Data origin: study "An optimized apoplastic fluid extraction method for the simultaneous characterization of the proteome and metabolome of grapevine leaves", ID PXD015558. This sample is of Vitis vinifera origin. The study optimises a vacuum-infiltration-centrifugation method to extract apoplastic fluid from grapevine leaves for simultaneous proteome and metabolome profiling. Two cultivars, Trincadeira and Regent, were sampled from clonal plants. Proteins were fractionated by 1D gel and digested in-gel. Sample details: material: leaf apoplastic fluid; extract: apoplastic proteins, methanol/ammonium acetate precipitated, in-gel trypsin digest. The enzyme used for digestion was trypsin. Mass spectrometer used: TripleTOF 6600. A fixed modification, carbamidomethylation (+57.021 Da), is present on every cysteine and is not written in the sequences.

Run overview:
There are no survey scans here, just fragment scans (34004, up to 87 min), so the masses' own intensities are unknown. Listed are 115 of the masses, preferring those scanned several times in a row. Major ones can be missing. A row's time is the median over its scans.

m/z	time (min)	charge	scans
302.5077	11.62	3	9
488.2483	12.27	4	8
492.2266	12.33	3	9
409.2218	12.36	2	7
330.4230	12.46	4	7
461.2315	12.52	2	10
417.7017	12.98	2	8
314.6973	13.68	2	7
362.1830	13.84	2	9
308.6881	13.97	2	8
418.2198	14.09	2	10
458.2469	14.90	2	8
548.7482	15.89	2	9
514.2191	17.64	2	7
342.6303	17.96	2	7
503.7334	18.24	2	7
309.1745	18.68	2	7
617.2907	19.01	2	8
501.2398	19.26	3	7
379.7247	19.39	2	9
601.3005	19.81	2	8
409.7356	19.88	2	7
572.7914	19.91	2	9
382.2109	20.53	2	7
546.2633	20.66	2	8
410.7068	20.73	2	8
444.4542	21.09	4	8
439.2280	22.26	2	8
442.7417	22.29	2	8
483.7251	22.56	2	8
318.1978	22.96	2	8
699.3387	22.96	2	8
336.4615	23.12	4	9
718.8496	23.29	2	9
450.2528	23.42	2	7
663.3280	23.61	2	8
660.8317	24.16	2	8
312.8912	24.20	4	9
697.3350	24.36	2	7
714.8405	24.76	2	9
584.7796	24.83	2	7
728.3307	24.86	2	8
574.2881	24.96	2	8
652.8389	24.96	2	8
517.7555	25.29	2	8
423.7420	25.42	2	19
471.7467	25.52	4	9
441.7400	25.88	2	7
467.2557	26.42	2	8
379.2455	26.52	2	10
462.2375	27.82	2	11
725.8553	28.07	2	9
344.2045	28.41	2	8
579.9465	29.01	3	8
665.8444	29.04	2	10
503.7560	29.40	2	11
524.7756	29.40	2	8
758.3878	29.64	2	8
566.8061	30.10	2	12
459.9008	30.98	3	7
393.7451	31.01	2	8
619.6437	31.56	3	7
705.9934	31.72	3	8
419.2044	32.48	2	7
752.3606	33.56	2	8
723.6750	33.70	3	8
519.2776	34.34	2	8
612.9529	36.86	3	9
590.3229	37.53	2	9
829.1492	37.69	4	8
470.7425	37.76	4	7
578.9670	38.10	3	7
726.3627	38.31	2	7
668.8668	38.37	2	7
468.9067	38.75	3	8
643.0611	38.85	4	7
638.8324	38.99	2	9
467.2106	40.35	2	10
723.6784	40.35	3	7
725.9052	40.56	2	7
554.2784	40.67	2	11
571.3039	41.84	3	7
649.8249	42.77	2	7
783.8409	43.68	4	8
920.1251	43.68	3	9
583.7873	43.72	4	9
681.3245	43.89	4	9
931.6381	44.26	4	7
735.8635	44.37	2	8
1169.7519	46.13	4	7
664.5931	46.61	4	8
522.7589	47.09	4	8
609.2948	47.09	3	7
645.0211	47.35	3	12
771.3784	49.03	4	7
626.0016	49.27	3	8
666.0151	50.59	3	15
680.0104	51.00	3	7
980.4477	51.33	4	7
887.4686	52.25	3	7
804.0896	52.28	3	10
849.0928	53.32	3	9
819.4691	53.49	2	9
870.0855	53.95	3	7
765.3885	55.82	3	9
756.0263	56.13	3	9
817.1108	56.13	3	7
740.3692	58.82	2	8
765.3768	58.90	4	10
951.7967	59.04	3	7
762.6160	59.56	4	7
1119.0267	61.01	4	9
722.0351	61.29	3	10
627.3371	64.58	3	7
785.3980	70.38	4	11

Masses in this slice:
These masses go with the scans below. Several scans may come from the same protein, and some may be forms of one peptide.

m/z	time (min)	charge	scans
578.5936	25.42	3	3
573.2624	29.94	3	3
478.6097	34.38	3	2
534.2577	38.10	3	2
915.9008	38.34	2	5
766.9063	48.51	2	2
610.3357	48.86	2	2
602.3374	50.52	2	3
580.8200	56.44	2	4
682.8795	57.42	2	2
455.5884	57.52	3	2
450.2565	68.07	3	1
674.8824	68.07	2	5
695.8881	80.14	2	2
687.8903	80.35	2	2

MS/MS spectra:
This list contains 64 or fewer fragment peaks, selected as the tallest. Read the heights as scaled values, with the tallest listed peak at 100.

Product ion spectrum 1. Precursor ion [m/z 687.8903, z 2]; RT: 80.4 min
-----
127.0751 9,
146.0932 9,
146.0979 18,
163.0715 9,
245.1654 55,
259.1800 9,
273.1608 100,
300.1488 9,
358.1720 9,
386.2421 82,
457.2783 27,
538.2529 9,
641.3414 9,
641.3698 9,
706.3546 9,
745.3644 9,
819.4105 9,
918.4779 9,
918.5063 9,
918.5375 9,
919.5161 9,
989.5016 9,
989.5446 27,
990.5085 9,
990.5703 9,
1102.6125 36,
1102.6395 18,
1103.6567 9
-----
Ions assigned:
mz,ion
245.1654,a2
273.1608,b2
386.2421,b3
457.2783,b4
706.3546,y6
819.4105,y7
918.5063,y8
919.5161,y8 M+1
989.5446,y9
1102.6125,y10
Interpretation: [Delta:H(2)C(2)]-VFLAVIEDLMAK, probability 35%; something unlisted, probability 65%
From: Pectin acetylesterase (VitviT2T_002867, A0ABY9BK45), if the peptide is right

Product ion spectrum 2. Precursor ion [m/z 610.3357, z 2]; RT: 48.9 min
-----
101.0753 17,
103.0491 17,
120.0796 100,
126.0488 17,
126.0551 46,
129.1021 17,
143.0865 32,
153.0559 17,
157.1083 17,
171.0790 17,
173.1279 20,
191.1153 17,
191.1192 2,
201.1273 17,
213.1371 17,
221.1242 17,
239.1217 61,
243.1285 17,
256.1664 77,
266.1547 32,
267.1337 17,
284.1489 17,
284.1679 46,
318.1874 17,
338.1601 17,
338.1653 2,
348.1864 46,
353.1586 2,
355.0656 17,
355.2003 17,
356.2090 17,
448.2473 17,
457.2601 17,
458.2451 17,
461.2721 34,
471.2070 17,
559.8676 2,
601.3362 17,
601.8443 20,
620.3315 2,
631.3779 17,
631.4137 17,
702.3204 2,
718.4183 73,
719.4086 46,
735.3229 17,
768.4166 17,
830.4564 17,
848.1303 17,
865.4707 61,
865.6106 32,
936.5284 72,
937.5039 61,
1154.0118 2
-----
Ions assigned:
mz,ion
120.0796,imm F
129.1021,y1-H2O
143.0865,a1
171.0790,b1
173.1279,int. LS-CO
201.1273,int. LS
256.1664,a2
266.1547,b2-H2O
267.1337,b2-NH3
284.1679,b2
338.1653,b3-NH3
348.1864,y3
355.2003,b3
461.2721,y4
601.3362,precursor-H2O(2+)
601.8443,precursor-NH3(2+)
631.3779,y6
718.4183,y7
865.4707,y8
936.5284,y9
Interpretation: [Acetyl]-QIAFSGILSNK, probability 80%; something unlisted, probability 20%
From: Pectin acetylesterase (VitviT2T_002867, A0ABY9BK45), if the peptide is right

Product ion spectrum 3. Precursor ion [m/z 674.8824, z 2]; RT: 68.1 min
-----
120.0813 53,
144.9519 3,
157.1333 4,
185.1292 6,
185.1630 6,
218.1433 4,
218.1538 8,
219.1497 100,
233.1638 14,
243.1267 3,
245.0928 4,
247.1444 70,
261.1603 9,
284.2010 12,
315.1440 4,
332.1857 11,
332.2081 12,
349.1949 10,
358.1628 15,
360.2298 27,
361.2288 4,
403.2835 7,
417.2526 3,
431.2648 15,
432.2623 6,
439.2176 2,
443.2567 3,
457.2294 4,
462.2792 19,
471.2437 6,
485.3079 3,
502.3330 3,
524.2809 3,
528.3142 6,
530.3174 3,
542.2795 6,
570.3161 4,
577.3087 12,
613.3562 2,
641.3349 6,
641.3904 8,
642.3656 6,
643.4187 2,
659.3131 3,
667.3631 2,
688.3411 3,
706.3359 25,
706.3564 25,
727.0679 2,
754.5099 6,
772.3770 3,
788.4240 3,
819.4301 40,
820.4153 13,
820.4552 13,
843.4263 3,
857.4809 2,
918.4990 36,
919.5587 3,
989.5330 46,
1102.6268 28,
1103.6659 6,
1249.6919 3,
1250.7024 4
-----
Ions assigned:
mz,ion
120.0813,imm F
157.1333,int. LA-CO
185.1292,int. LA
218.1538,y2
219.1497,a2
233.1638,int. FL-CO
247.1444,b2
261.1603,int. FL
284.2010,int. LAV
349.1949,y3
358.1628,int. IED
360.2298,b3
361.2288,b3 M+1
431.2648,b4
432.2623,b4 M+1
457.2294,int. VIED
462.2792,y4
471.2437,int. IEDL
577.3087,y5
643.4187,b6
688.3411,y6-H2O
706.3359,y6
819.4301,y7
918.4990,y8
989.5330,y9
1102.6268,y10
1249.6919,y11
1250.7024,y11 M+1
Interpretation: VFLAVIEDLMAK, probability 99%
From: Pectin acetylesterase (VitviT2T_002867, A0ABY9BK45)

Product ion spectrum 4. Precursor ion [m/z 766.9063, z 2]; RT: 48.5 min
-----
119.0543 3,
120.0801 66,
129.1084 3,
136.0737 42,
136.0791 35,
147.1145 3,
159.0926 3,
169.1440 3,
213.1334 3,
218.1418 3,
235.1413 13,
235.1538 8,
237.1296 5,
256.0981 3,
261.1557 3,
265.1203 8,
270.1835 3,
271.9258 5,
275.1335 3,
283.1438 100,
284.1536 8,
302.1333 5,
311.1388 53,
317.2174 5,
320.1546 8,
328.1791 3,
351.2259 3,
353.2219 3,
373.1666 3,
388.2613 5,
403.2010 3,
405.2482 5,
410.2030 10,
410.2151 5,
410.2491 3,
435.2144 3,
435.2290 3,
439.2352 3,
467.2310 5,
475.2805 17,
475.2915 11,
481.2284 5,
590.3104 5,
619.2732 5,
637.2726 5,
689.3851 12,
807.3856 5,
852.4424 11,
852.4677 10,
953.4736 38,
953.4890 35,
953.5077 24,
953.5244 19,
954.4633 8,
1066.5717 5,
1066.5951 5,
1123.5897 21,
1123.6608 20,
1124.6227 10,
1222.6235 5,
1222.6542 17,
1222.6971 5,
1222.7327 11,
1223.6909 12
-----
Ions assigned:
mz,ion
120.0801,imm F
136.0737,imm Y
147.1145,y1
218.1418,y2
265.1203,int. TY
270.1835,int. VGI
283.1438,a2
302.1333,int. VDS
311.1388,b2
317.2174,y3
320.1546,int. YVG
373.1666,int. VDSA
388.2613,y4
410.2030,b3
435.2290,int. GITY
439.2352,a4
467.2310,b4
475.2915,y5
590.3104,y6
689.3851,y7
852.4424,y8
953.4890,y9
1066.5717,y10
1123.5897,y11
1222.6542,y12
Interpretation: FYVGITYVDSAVAK, probability 99%
From: Pectin acetylesterase (VitviT2T_002867, A0ABY9BK45)

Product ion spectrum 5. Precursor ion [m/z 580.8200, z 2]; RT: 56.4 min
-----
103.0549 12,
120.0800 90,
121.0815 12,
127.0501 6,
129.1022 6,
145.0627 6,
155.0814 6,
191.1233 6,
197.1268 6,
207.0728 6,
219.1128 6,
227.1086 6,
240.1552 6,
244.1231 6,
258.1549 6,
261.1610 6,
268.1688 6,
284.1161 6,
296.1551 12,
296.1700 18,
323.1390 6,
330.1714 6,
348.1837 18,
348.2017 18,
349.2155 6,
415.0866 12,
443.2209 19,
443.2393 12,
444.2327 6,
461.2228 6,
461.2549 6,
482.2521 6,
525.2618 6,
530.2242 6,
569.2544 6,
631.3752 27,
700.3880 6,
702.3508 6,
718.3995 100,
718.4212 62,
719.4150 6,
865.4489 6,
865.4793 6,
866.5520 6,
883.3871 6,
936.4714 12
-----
Ions assigned:
mz,ion
120.0800,imm F
121.0815,imm F M+1
127.0501,int. SG-H2O
129.1022,y1-H2O
145.0627,int. SG
197.1268,a2
219.1128,int. AF
244.1231,y2-NH3
261.1610,y2
268.1688,a3
296.1551,b3
330.1714,y3-H2O
348.1837,y3
443.2209,b4
443.2393,y4-H2O
444.2327,y4-NH3
461.2549,y4
569.2544,b6-H2O
631.3752,y6
700.3880,b7
718.3995,y7
719.4150,y7 M+1
865.4793,y8
936.4714,y9
Interpretation: [Gln->pyro-Glu]-QIAFSGILSNK, probability 99%
From: Pectin acetylesterase (VitviT2T_002867, A0ABY9BK45)

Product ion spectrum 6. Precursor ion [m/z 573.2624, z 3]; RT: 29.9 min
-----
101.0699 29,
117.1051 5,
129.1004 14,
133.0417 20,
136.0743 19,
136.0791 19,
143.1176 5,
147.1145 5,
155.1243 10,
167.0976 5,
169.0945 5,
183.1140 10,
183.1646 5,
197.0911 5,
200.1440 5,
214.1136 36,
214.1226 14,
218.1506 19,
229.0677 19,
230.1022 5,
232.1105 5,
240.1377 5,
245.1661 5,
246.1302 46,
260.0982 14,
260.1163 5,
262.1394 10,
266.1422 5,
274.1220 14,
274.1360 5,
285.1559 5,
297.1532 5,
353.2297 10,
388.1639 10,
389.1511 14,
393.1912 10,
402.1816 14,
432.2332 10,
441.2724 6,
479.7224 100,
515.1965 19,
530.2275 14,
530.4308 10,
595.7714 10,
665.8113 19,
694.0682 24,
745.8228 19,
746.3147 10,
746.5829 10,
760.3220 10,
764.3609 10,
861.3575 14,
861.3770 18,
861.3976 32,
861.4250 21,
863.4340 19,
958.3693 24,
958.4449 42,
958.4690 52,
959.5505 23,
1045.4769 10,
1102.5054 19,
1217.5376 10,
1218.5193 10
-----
Ions assigned:
mz,ion
101.0699,a2
129.1004,y1-H2O
133.0417,imm C(cam)
136.0743,imm Y
147.1145,y1
197.0911,y3(2+)
200.1440,a3
262.1394,y2
388.1639,b4
389.1511,int. CLD
393.1912,y3
479.7224,y8(2+)
530.2275,y4
665.8113,y12(2+)
745.8228,y13(2+)
746.3147,y6-H2O
760.3220,b8
764.3609,y6
861.3976,y7
958.4449,y8
1045.4769,y9
1102.5054,y10
1217.5376,y11
Interpretation: GAVCLDGSPPAYHMDK, probability 99%
From: Pectin acetylesterase (VitviT2T_002867, A0ABY9BK45)

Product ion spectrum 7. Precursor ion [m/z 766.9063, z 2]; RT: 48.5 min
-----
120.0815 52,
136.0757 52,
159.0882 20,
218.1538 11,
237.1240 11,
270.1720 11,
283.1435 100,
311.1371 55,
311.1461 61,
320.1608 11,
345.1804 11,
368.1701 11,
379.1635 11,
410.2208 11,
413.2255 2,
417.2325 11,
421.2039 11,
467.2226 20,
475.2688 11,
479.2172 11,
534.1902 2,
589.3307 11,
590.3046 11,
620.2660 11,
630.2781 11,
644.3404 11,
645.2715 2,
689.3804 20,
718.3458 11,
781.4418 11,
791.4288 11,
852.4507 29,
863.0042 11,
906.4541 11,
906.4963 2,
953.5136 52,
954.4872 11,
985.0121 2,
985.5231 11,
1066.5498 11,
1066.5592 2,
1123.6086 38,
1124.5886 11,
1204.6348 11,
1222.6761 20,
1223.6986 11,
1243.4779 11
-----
Same precursor as scan 4 and at about the same time. The peaks in common include scan 4's b2, b4, y6, y7, y8, y10, y11 and y12.
Ions assigned:
mz,ion
120.0815,imm F
136.0757,imm Y
218.1538,y2
283.1435,a2
311.1371,b2
320.1608,int. YVG
410.2208,b3
467.2226,b4
475.2688,y5
479.2172,int. TYVD
590.3046,y6
689.3804,y7
852.4507,y8
953.5136,y9
1066.5592,y10
1123.6086,y11
1204.6348,y12-H2O
1222.6761,y12
1223.6986,y12 M+1
Interpretation: FYVGITYVDSAVAK, probability 99%
From: Pectin acetylesterase (VitviT2T_002867, A0ABY9BK45)

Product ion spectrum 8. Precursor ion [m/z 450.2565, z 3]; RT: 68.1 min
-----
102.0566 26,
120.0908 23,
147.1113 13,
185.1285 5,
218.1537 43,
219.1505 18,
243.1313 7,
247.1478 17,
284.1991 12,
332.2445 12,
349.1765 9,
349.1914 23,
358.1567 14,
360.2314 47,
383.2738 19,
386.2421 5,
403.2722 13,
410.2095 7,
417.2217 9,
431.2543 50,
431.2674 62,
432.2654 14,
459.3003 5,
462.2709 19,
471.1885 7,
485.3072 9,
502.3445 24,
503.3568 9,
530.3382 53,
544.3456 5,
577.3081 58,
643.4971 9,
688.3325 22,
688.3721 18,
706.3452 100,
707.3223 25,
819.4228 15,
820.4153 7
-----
Same neutral mass as scan 3, in a different charge state and at about the same time. Recurring here: scan 3's b3, b4, y2, y3, y4, y5, y6 and y7.
Ions assigned:
mz,ion
102.0566,imm E
147.1113,y1
185.1285,int. LA
218.1537,y2
219.1505,a2
243.1313,int. IE
247.1478,b2
284.1991,int. LAV
332.2445,a3
349.1914,y3
358.1567,int. IED
360.2314,b3
403.2722,a4
410.2095,y7(2+)
431.2674,b4
432.2654,b4 M+1
462.2709,y4
502.3445,a5
503.3568,a5 M+1
530.3382,b5
577.3081,y5
688.3325,y6-H2O
706.3452,y6
819.4228,y7
820.4153,y7 M+1
Interpretation: VFLAVIEDLMAK, probability 99%
From: Pectin acetylesterase (VitviT2T_002867, A0ABY9BK45)

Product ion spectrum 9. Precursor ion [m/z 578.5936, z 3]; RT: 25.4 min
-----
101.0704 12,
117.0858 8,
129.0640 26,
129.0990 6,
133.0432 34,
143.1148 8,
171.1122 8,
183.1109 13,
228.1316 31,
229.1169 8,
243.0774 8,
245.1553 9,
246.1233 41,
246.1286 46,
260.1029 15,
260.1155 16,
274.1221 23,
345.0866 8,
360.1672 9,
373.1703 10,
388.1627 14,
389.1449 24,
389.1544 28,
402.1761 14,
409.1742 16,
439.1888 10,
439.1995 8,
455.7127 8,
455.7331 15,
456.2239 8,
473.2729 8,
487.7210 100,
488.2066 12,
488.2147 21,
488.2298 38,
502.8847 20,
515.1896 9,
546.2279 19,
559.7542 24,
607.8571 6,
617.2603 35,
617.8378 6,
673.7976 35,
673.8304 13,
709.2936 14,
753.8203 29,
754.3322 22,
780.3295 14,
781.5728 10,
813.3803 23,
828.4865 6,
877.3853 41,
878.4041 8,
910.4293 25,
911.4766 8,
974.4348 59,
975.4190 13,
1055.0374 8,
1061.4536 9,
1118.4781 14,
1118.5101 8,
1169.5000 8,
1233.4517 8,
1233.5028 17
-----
Against scan 6, this peptide measures about 15.99 Da heavier. The peaks in common include that scan's b4. Moved by the same mass, divided by the ion's charge: that scan's y3 to 409.1742, y4 to 546.2279, y7 to 877.3853, y8 to 974.4348, y8(2+) to 487.7210.
Ions assigned:
mz,ion
101.0704,a2
129.0640,b2
129.0990,y1-H2O
133.0432,imm C(cam)
143.1148,int. AV-CO
171.1122,int. AV
228.1316,b3
229.1169,int. LD
246.1233,int. CL-CO
260.1029,int. VC
274.1221,int. CL
360.1672,a4
373.1703,int. LDGS
388.1627,b4
389.1449,int. CLD
409.1742,y3
439.1995,y7(2+)
487.7210,y8(2+)
488.2147,int. VCLD
488.2298,y8(2+) M+1
502.8847,y13(3+)
546.2279,y4
559.7542,y10(2+)
617.2603,y11(2+)
673.7976,y12(2+)
709.2936,y5
753.8203,y13(2+)
754.3322,y13(2+) M+1
780.3295,y6
813.3803,y7-CH4SO
877.3853,y7
910.4293,y8-CH4SO
974.4348,y8
1061.4536,y9
1118.4781,y10
1169.5000,y11-CH4SO
1233.5028,y11
Interpretation: GAVCLDGSPPAYHM[Oxidation]DK, probability 99%
From: Pectin acetylesterase (VitviT2T_002867, A0ABY9BK45)

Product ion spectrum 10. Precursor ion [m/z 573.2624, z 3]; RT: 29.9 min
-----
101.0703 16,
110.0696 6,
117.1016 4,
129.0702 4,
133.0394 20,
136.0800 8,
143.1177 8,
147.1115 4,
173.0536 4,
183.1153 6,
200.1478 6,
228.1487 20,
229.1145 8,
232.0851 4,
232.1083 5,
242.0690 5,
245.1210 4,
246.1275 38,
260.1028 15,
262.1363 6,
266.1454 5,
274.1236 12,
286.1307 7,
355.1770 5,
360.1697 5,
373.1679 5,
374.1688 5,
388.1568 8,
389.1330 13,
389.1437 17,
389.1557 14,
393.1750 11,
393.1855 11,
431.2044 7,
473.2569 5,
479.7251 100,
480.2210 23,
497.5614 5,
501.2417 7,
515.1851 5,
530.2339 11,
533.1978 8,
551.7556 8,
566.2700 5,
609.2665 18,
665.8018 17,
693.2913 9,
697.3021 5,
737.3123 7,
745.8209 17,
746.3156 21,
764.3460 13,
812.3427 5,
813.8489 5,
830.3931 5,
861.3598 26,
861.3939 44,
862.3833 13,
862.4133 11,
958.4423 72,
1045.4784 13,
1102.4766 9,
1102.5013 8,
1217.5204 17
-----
The same precursor as scan 6 and at about the same time. The peaks in common include scan 6's y7, y8, y8(2+), y9, y10, y11, y12(2+) and y13(2+).
Ions assigned:
mz,ion
101.0703,a2
110.0696,imm H
129.0702,b2
133.0394,imm C(cam)
147.1115,y1
173.0536,int. DG
229.1145,int. LD
232.1083,int. VC-CO
245.1210,y2-NH3
246.1275,int. CL-CO
260.1028,int. VC
262.1363,y2
266.1454,int. PPA
274.1236,int. CL
360.1697,a4
373.1679,int. LDGS
374.1688,y6-NH3(2+)
388.1568,b4
389.1437,int. CLD
393.1750,y3
431.2044,y7(2+)
473.2569,a5
479.7251,y8(2+)
480.2210,y8(2+) M+1
501.2417,b5
530.2339,y4
551.7556,y10(2+)
566.2700,int. PPAYH
609.2665,y11(2+)
665.8018,y12(2+)
693.2913,y5
697.3021,int. PPAYHM
737.3123,y13-NH3(2+)
745.8209,y13(2+)
746.3156,y6-H2O
764.3460,y6
861.3939,y7
862.3833,y7 M+1
958.4423,y8
1045.4784,y9
1102.5013,y10
1217.5204,y11
Interpretation: GAVCLDGSPPAYHMDK, probability 99%
From: Pectin acetylesterase (VitviT2T_002867, A0ABY9BK45)

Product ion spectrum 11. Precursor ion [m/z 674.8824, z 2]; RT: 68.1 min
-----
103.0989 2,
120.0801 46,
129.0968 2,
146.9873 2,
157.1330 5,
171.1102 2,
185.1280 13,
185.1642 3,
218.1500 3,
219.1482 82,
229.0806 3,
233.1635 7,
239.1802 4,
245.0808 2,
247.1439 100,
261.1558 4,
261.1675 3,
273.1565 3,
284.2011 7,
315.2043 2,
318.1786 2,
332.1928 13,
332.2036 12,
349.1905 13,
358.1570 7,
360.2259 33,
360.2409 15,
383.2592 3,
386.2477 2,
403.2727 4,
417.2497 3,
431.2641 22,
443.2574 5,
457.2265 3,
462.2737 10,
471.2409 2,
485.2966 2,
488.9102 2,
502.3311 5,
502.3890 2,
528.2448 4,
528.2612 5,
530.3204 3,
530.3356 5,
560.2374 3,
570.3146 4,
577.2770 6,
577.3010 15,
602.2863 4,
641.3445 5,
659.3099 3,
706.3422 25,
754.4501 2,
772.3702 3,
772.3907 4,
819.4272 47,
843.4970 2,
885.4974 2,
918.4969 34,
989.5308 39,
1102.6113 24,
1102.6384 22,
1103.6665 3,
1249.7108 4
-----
The same precursor as scan 3 and at about the same time. Recurring here: scan 3's y3, y4, y5, y6, y7, y8, y9 and y10.
Ions assigned:
mz,ion
120.0801,imm F
157.1330,int. LA-CO
171.1102,int. AV
185.1280,int. LA
218.1500,y2
219.1482,a2
233.1635,int. FL-CO
245.0808,int. ED
247.1439,b2
261.1558,int. FL
284.2011,int. LAV
332.1928,int. FLA
349.1905,y3
358.1570,int. IED
360.2259,b3
403.2727,a4
431.2641,b4
457.2265,int. VIED
462.2737,y4
471.2409,int. IEDL
502.3311,a5
530.3356,b5
577.3010,y5
706.3422,y6
754.4501,b7-H2O
819.4272,y7
918.4969,y8
989.5308,y9
1102.6113,y10
Interpretation: VFLAVIEDLMAK, probability 99%
From: Pectin acetylesterase (VitviT2T_002867, A0ABY9BK45)

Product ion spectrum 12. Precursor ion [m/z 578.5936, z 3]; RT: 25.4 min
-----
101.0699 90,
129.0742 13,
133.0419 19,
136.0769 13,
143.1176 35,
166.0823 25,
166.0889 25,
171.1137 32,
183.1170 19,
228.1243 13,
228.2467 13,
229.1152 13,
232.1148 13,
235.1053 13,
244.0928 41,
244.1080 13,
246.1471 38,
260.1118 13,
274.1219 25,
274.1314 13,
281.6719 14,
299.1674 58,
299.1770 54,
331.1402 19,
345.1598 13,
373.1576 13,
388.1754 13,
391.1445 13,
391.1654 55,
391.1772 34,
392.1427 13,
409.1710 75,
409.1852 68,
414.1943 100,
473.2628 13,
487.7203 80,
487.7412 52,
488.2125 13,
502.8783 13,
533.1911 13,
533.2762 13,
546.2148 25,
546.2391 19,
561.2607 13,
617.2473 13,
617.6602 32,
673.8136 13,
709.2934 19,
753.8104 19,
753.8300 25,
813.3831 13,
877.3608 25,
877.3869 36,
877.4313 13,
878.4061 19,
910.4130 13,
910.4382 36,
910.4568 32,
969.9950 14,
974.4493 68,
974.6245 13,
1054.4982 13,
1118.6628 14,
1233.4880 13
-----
Same precursor as scan 9 and at about the same time. Shared peaks include scan 9's y7, y8, y8(2+), y11, y11(2+), y12(2+), y13(2+) and y13(3+).
Ions assigned:
mz,ion
101.0699,a2
133.0419,imm C(cam)
136.0769,imm Y
331.1402,int. AVC
388.1754,b4
391.1654,y3-H2O
392.1427,y3-NH3
409.1710,y3
487.7203,y8(2+)
488.2125,int. VCLD
502.8783,y13(3+)
546.2391,y4
617.2473,y11(2+)
673.8136,y12(2+)
709.2934,y5
753.8300,y13(2+)
813.3831,y7-CH4SO
877.3869,y7
910.4382,y8-CH4SO
974.4493,y8
1054.4982,y10-CH4SO
1233.4880,y11
Interpretation: GAVCLDGSPPAYHM[Oxidation]DK, probability 99%
From: Pectin acetylesterase (VitviT2T_002867, A0ABY9BK45)

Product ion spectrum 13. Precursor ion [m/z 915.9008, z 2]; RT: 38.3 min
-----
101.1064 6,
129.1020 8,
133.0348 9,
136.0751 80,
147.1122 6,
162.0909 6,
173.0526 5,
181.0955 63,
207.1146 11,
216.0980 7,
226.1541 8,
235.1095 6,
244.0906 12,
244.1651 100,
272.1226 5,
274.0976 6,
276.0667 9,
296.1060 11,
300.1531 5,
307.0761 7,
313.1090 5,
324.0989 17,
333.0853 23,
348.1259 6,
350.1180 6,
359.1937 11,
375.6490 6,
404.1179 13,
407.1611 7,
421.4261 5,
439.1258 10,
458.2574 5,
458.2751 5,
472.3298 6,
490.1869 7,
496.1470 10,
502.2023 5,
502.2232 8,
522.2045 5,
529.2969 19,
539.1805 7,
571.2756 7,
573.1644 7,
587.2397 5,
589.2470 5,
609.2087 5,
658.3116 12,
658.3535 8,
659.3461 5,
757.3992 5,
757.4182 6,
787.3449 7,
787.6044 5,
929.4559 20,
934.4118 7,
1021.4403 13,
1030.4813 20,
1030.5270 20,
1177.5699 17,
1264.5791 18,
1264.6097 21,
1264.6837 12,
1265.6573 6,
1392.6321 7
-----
Ions assigned:
mz,ion
101.1064,imm K
129.1020,y1-H2O
136.0751,imm Y
147.1122,y1
173.0526,int. DG
207.1146,int. SF-CO
216.0980,int. GAS
226.1541,y2-H2O
235.1095,int. SF
244.0906,int. DGA
244.1651,y2
272.1226,int. GDV
274.0976,int. TGD
276.0667,int. CD
296.1060,a2
300.1531,int. VEA
324.0989,b2
333.0853,int. CDG
359.1937,y3
404.1179,int. CDGA
439.1258,b3
458.2574,y4
496.1470,b4
529.2969,y5
658.3535,y6
659.3461,y6 M+1
757.4182,y7
929.4559,y9
1030.5270,y10
1177.5699,y11
1264.6097,y12
1392.6321,y14
Interpretation: YCDGASFTGDVEAVDPK, probability 99%
From: Pectin acetylesterase (VitviT2T_002867, A0ABY9BK45)

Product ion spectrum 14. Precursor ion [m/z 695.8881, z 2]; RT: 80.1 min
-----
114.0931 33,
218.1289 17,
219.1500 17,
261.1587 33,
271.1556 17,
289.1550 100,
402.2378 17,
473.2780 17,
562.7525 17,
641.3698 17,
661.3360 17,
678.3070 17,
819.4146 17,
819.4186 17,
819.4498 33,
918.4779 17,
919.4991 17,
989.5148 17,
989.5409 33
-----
Ions assigned:
mz,ion
114.0931,a1
261.1587,a2
289.1550,b2
402.2378,b3
473.2780,b4
819.4186,y7
918.4779,y8
989.5409,y9
Interpretation: [Acetyl]-VFLAVIEDLMAK, probability 40%; something unlisted, probability 60%
From: Pectin acetylesterase (VitviT2T_002867, A0ABY9BK45), if the peptide is right

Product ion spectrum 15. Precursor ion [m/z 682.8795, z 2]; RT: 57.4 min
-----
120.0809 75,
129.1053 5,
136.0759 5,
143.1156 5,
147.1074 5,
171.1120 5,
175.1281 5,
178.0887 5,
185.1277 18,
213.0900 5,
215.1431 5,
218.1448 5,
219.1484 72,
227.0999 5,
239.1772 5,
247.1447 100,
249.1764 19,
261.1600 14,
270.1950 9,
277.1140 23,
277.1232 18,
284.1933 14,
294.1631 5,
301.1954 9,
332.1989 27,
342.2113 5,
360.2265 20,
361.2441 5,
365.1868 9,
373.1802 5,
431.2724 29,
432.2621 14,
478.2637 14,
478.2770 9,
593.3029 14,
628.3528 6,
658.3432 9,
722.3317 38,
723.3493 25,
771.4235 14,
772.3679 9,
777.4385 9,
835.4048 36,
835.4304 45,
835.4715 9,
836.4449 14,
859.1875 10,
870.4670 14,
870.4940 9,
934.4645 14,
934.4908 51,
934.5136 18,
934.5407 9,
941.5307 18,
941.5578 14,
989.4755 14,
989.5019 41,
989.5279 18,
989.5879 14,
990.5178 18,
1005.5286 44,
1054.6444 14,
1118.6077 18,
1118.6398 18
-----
Compared with scan 3, this peptide measures about 15.99 Da heavier. Shared peaks include scan 3's b2, b3 and b4. Moved by the same mass: scan 3's y3 to 365.1868, y4 to 478.2637, y5 to 593.3029, y6 to 722.3317, y7 to 835.4304.
Ions assigned:
mz,ion
120.0809,imm F
129.1053,y1-H2O
143.1156,int. AV-CO
147.1074,y1
171.1120,int. AV
185.1277,int. LA
218.1448,y2
219.1484,a2
247.1447,b2
261.1600,int. FL
284.1933,int. LAV
332.1989,int. FLA
342.2113,b3-H2O
360.2265,b3
365.1868,y3
431.2724,b4
478.2637,y4
593.3029,y5
658.3432,y6-CH4SO
722.3317,y6
771.4235,y7-CH4SO
835.4304,y7
836.4449,y7 M+1
870.4940,y8-CH4SO
934.4908,y8
941.5307,y9-CH4SO
1005.5286,y9
1118.6077,y10
Interpretation: VFLAVIEDLM[Oxidation]AK, probability 99%
From: Pectin acetylesterase (VitviT2T_002867, A0ABY9BK45)

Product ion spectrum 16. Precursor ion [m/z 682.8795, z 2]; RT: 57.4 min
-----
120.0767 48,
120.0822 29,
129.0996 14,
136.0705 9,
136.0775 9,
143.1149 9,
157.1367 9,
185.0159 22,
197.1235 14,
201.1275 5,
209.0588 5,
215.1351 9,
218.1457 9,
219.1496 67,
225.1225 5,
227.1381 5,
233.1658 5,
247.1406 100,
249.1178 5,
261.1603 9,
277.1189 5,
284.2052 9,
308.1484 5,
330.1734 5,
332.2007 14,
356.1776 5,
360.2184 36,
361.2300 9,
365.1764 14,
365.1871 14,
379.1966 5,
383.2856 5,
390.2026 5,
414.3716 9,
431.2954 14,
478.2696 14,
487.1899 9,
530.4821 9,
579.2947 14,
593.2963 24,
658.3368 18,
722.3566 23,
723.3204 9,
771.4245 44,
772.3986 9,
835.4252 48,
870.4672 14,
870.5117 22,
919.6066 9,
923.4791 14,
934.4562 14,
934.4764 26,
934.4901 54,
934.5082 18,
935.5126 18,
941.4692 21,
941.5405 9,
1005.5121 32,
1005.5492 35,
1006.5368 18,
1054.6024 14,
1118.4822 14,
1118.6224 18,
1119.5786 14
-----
The same precursor as scan 15 and at about the same time. Shared peaks include scan 15's y2, y3, y4, y5, y7, y8, y9 and y10.
Ions assigned:
mz,ion
120.0822,imm F
129.0996,y1-H2O
201.1275,y2-NH3
218.1457,y2
219.1496,a2
233.1658,int. FL-CO
247.1406,b2
261.1603,int. FL
332.2007,int. FLA
360.2184,b3
365.1871,y3
478.2696,y4
593.2963,y5
658.3368,y6-CH4SO
722.3566,y6
771.4245,y7-CH4SO
835.4252,y7
934.4901,y8
941.5405,y9-CH4SO
1005.5121,y9
1054.6024,y10-CH4SO
1118.6224,y10
Interpretation: VFLAVIEDLM[Oxidation]AK, probability 99%
From: Pectin acetylesterase (VitviT2T_002867, A0ABY9BK45)

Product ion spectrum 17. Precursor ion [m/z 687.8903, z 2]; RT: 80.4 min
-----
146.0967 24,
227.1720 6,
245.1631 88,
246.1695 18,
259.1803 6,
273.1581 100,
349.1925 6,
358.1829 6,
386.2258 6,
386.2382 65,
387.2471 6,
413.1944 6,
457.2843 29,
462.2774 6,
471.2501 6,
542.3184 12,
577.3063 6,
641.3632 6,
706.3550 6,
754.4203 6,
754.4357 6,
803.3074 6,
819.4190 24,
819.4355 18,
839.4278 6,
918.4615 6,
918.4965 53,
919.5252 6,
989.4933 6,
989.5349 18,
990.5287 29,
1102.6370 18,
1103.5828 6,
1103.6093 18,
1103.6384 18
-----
Compared with scan 3, the neutral mass is about 26.02 Da heavier. Shared peaks include scan 3's y3, y4, y5, y7, y8, y9 and y10. Moved by the same mass: scan 3's b2 to 273.1581, b3 to 386.2382, b4 to 457.2843.
Ions assigned:
mz,ion
245.1631,a2
246.1695,a2 M+1
273.1581,b2
349.1925,y3
386.2382,b3
387.2471,b3 M+1
457.2843,b4
462.2774,y4
471.2501,int. IEDL
577.3063,y5
706.3550,y6
819.4355,y7
918.4965,y8
989.5349,y9
1102.6370,y10
1103.6384,y10 M+1
Interpretation: [Delta:H(2)C(2)]-VFLAVIEDLMAK, probability 85%; something unlisted, probability 15%
From: Pectin acetylesterase (VitviT2T_002867, A0ABY9BK45)

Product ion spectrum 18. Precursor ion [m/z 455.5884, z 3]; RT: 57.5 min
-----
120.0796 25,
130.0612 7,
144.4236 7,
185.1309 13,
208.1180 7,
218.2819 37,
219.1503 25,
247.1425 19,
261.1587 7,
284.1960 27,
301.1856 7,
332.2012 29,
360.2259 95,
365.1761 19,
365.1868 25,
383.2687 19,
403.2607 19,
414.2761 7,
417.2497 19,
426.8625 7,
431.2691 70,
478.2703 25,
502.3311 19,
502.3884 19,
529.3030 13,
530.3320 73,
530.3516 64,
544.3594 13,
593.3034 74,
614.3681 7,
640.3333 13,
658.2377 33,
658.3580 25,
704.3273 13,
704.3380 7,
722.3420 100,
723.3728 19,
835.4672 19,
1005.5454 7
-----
The same neutral mass as scan 15, in a different charge state and at about the same time. The peaks in common include scan 15's b2, b3, b4, y3, y4, y5, y6 and y9.
Ions assigned:
mz,ion
120.0796,imm F
185.1309,int. LA
219.1503,a2
247.1425,b2
261.1587,int. FL
284.1960,int. LAV
301.1856,y3-CH4SO
332.2012,int. FLA
360.2259,b3
365.1868,y3
414.2761,y4-CH4SO
431.2691,b4
478.2703,y4
529.3030,y5-CH4SO
530.3320,b5
593.3034,y5
704.3273,y6-H2O
722.3420,y6
1005.5454,y9
Interpretation: VFLAVIEDLM[Oxidation]AK, probability 99%
From: Pectin acetylesterase (VitviT2T_002867, A0ABY9BK45)

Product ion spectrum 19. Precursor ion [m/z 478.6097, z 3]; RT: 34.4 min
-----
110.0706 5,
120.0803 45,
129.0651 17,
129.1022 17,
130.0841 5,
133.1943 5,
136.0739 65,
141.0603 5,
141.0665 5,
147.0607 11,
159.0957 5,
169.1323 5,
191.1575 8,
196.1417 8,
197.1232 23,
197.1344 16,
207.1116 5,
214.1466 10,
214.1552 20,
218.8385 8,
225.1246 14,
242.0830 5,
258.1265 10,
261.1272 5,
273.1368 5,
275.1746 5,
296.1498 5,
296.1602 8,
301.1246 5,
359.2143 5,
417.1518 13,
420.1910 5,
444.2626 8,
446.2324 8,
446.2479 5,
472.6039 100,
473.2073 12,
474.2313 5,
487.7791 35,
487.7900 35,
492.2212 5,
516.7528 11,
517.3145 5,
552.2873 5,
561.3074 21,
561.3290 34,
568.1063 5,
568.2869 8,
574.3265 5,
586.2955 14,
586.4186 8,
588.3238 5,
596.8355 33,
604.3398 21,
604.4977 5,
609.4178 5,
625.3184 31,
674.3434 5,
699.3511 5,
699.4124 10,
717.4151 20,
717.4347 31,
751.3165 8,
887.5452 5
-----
Ions assigned:
mz,ion
120.0803,imm F
129.1022,y1-H2O
130.0841,y1-NH3
214.1552,a2
225.1246,b2-NH3
275.1746,y2
296.1602,b3-NH3
359.2143,y6(2+)
444.2626,y8(2+)
472.6039,precursor-H2O(3+)
487.7900,y9(2+)
517.3145,y4
561.3290,y10(2+)
586.2955,b6-H2O
588.3238,y11-NH3(2+)
596.8355,y11(2+)
604.3398,y5
699.4124,y6-H2O
717.4151,b7
717.4347,y6
887.5452,y8
Interpretation: QIAFSGILSNKQK, probability 99%
From: Pectin acetylesterase (VitviT2T_002867, A0ABY9BK45)

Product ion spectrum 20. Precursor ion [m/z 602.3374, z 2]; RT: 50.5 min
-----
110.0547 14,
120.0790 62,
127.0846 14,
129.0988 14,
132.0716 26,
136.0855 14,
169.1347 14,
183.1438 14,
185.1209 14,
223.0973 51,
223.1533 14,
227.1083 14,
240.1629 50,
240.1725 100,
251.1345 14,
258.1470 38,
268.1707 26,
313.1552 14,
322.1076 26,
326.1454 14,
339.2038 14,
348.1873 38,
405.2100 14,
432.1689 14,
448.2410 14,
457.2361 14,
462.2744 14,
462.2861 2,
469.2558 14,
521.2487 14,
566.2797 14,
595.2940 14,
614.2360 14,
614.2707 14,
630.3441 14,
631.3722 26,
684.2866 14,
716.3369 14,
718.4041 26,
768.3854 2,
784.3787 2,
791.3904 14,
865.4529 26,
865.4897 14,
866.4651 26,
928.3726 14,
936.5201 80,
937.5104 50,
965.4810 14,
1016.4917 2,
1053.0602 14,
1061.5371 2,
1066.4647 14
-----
Compared with scan 5, the neutral mass is about 43.03 Da heavier. Recurring here: scan 5's y3, y6, y7 and y8.
Ions assigned:
mz,ion
120.0790,imm F
127.0846,a1
240.1725,a2
251.1345,b2-NH3
258.1470,int. SGI
268.1707,b2
339.2038,b3
348.1873,y3
405.2100,int. FSGI
469.2558,b4-NH3
630.3441,b6
631.3722,y6
718.4041,y7
865.4897,y8
936.5201,y9
937.5104,y9 M+1
Interpretation: [Delta:H(2)C(2)]-QIAFSGILSNK, probability 80%; something unlisted, probability 20%
From: Pectin acetylesterase (VitviT2T_002867, A0ABY9BK45), if the peptide is right

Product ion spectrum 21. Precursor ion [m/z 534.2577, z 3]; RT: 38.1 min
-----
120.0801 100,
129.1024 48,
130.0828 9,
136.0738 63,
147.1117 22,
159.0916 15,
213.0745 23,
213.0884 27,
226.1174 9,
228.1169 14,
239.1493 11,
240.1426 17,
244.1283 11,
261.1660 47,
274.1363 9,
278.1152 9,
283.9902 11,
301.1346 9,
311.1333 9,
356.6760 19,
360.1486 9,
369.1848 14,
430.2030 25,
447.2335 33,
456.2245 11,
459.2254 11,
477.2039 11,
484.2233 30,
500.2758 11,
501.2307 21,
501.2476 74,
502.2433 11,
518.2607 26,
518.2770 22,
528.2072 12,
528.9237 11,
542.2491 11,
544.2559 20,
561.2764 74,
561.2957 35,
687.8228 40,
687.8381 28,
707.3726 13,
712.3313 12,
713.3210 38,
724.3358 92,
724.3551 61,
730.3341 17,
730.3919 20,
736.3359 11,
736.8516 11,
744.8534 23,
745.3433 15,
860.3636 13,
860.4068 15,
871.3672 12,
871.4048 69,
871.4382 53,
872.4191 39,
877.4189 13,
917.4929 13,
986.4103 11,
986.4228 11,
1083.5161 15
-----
Ions assigned:
mz,ion
120.0801,b2-H2O(2+)
129.1024,y1-H2O
130.0828,y1-NH3
136.0738,imm Y
147.1117,y1
159.0916,imm W
213.0884,int. PD
239.1493,b2-H2O
244.1283,y2-NH3
278.1152,int. YN
311.1333,int. FY
356.6760,b6-H2O(2+)
360.1486,int. PDF
430.2030,y3-NH3
447.2335,y3
500.2758,b4-H2O
501.2476,b4-NH3
502.2433,b4-NH3 M+1
518.2770,b4
542.2491,y8(2+)
544.2559,y4-NH3
561.2764,y4
712.3313,b6-H2O
713.3210,b6-NH3
724.3358,y5
730.3341,b6
736.8516,y11(2+)
860.4068,b7-NH3
871.4048,y6
872.4191,y6 M+1
877.4189,b7
986.4228,y7
1083.5161,y8
Interpretation: QKFNPDFYNWNK, probability 99%
From: Pectin acetylesterase (VitviT2T_002867, A0ABY9BK45)

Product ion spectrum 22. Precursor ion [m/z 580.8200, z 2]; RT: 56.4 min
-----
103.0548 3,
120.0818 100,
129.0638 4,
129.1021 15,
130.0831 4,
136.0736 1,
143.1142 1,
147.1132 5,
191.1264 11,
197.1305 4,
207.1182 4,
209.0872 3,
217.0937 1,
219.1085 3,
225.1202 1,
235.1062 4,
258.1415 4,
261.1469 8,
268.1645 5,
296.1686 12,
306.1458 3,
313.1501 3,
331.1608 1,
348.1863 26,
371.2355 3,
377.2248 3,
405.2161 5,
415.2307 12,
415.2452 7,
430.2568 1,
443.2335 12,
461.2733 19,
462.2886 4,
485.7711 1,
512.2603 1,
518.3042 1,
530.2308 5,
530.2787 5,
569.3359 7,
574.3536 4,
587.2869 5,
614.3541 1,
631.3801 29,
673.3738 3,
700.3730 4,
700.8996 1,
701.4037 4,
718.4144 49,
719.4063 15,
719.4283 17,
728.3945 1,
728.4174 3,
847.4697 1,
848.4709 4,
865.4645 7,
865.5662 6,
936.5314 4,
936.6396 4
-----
The same precursor as scan 5 and at about the same time. The peaks in common include scan 5's b7, y3, y6, y7 and y8.
Ions assigned:
mz,ion
120.0818,imm F
129.1021,y1-H2O
130.0831,y1-NH3
147.1132,y1
197.1305,a2
207.1182,b2-H2O
217.0937,int. FS-H2O
225.1202,b2
235.1062,int. FS
258.1415,int. SGI
261.1469,y2
268.1645,a3
296.1686,b3
306.1458,int. AFS
331.1608,y3-NH3
348.1863,y3
371.2355,int. SGIL
405.2161,int. FSGI
415.2307,a4
443.2335,b4
461.2733,y4
512.2603,b5-H2O
530.2787,b5
574.3536,y5
587.2869,b6
614.3541,y6-NH3
631.3801,y6
700.3730,b7
701.4037,y7-NH3
718.4144,y7
719.4063,y7 M+1
719.4283,y7 M+1
847.4697,y8-H2O
848.4709,y8-NH3
865.4645,y8
936.5314,y9
Interpretation: [Gln->pyro-Glu]-QIAFSGILSNK, probability 99%
From: Pectin acetylesterase (VitviT2T_002867, A0ABY9BK45)

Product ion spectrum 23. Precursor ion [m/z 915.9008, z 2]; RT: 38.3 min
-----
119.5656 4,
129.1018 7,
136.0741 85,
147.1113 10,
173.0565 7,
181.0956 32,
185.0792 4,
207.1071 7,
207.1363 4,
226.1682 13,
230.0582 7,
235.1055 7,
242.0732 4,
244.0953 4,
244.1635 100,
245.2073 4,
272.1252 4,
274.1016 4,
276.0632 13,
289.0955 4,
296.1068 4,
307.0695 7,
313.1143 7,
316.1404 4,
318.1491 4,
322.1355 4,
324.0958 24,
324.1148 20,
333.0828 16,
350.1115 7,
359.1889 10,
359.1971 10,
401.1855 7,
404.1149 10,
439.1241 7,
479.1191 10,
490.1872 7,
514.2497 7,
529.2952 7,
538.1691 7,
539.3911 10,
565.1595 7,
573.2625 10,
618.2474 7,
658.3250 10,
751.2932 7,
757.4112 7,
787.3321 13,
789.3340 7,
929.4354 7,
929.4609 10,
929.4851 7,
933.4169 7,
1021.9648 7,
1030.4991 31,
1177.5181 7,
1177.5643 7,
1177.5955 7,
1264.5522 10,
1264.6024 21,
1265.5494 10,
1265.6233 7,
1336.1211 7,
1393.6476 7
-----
Same precursor as scan 13 and at about the same time. The peaks in common include that scan's y1, y2, y3, y5, y7, y9, y11 and y12.
Ions assigned:
mz,ion
129.1018,y1-H2O
136.0741,imm Y
147.1113,y1
173.0565,int. DG
207.1071,int. SF-CO
235.1055,int. SF
244.0953,int. DGA
244.1635,y2
272.1252,int. GDV
274.1016,int. TGD
276.0632,int. CD
296.1068,a2
324.0958,b2
333.0828,int. CDG
359.1889,y3
404.1149,int. CDGA
439.1241,b3
529.2952,y5
658.3250,y6
757.4112,y7
929.4609,y9
1030.4991,y10
1177.5643,y11
1264.6024,y12
1265.6233,y12 M+1
Interpretation: YCDGASFTGDVEAVDPK, probability 99%
From: Pectin acetylesterase (VitviT2T_002867, A0ABY9BK45)

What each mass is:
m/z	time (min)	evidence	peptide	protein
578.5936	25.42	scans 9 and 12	GAVCLDGSPPAYHM[Oxidation]DK	Pectin acetylesterase (A0ABY9BK45)
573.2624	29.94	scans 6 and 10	GAVCLDGSPPAYHMDK	Pectin acetylesterase (A0ABY9BK45)
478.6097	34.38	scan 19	QIAFSGILSNKQK	Pectin acetylesterase (A0ABY9BK45)
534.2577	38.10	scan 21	QKFNPDFYNWNK	Pectin acetylesterase (A0ABY9BK45)
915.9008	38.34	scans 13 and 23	YCDGASFTGDVEAVDPK	Pectin acetylesterase (A0ABY9BK45)
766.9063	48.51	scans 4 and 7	FYVGITYVDSAVAK	Pectin acetylesterase (A0ABY9BK45)
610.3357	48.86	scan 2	[Acetyl]-QIAFSGILSNK (uncertain)	Pectin acetylesterase (A0ABY9BK45), if the peptide is right
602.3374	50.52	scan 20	[Delta:H(2)C(2)]-QIAFSGILSNK (uncertain)	Pectin acetylesterase (A0ABY9BK45), if the peptide is right
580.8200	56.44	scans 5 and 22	[Gln->pyro-Glu]-QIAFSGILSNK	Pectin acetylesterase (A0ABY9BK45)
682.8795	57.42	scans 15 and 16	VFLAVIEDLM[Oxidation]AK	Pectin acetylesterase (A0ABY9BK45)
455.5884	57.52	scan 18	VFLAVIEDLM[Oxidation]AK	Pectin acetylesterase (A0ABY9BK45)
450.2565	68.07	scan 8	VFLAVIEDLMAK	Pectin acetylesterase (A0ABY9BK45)
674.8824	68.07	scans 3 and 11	VFLAVIEDLMAK	Pectin acetylesterase (A0ABY9BK45)
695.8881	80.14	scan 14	[Acetyl]-VFLAVIEDLMAK (only a guess)	Pectin acetylesterase (A0ABY9BK45), if the peptide is right
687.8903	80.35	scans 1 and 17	[Delta:H(2)C(2)]-VFLAVIEDLMAK	Pectin acetylesterase (A0ABY9BK45)

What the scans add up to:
- Scans 3, 4, 5, 6, 7, 8, 9, 10, 11, 12, 13, 15, 16, 17, 18, 19, 21, 22 and 23: 7 peptides of Pectin acetylesterase (VitviT2T_002867, A0ABY9BK45). These scans cover residues 64-93, 135-157, 162-178 and 188-199 of its 576 residues. Scans 1, 2, 14 and 20 may belong here too.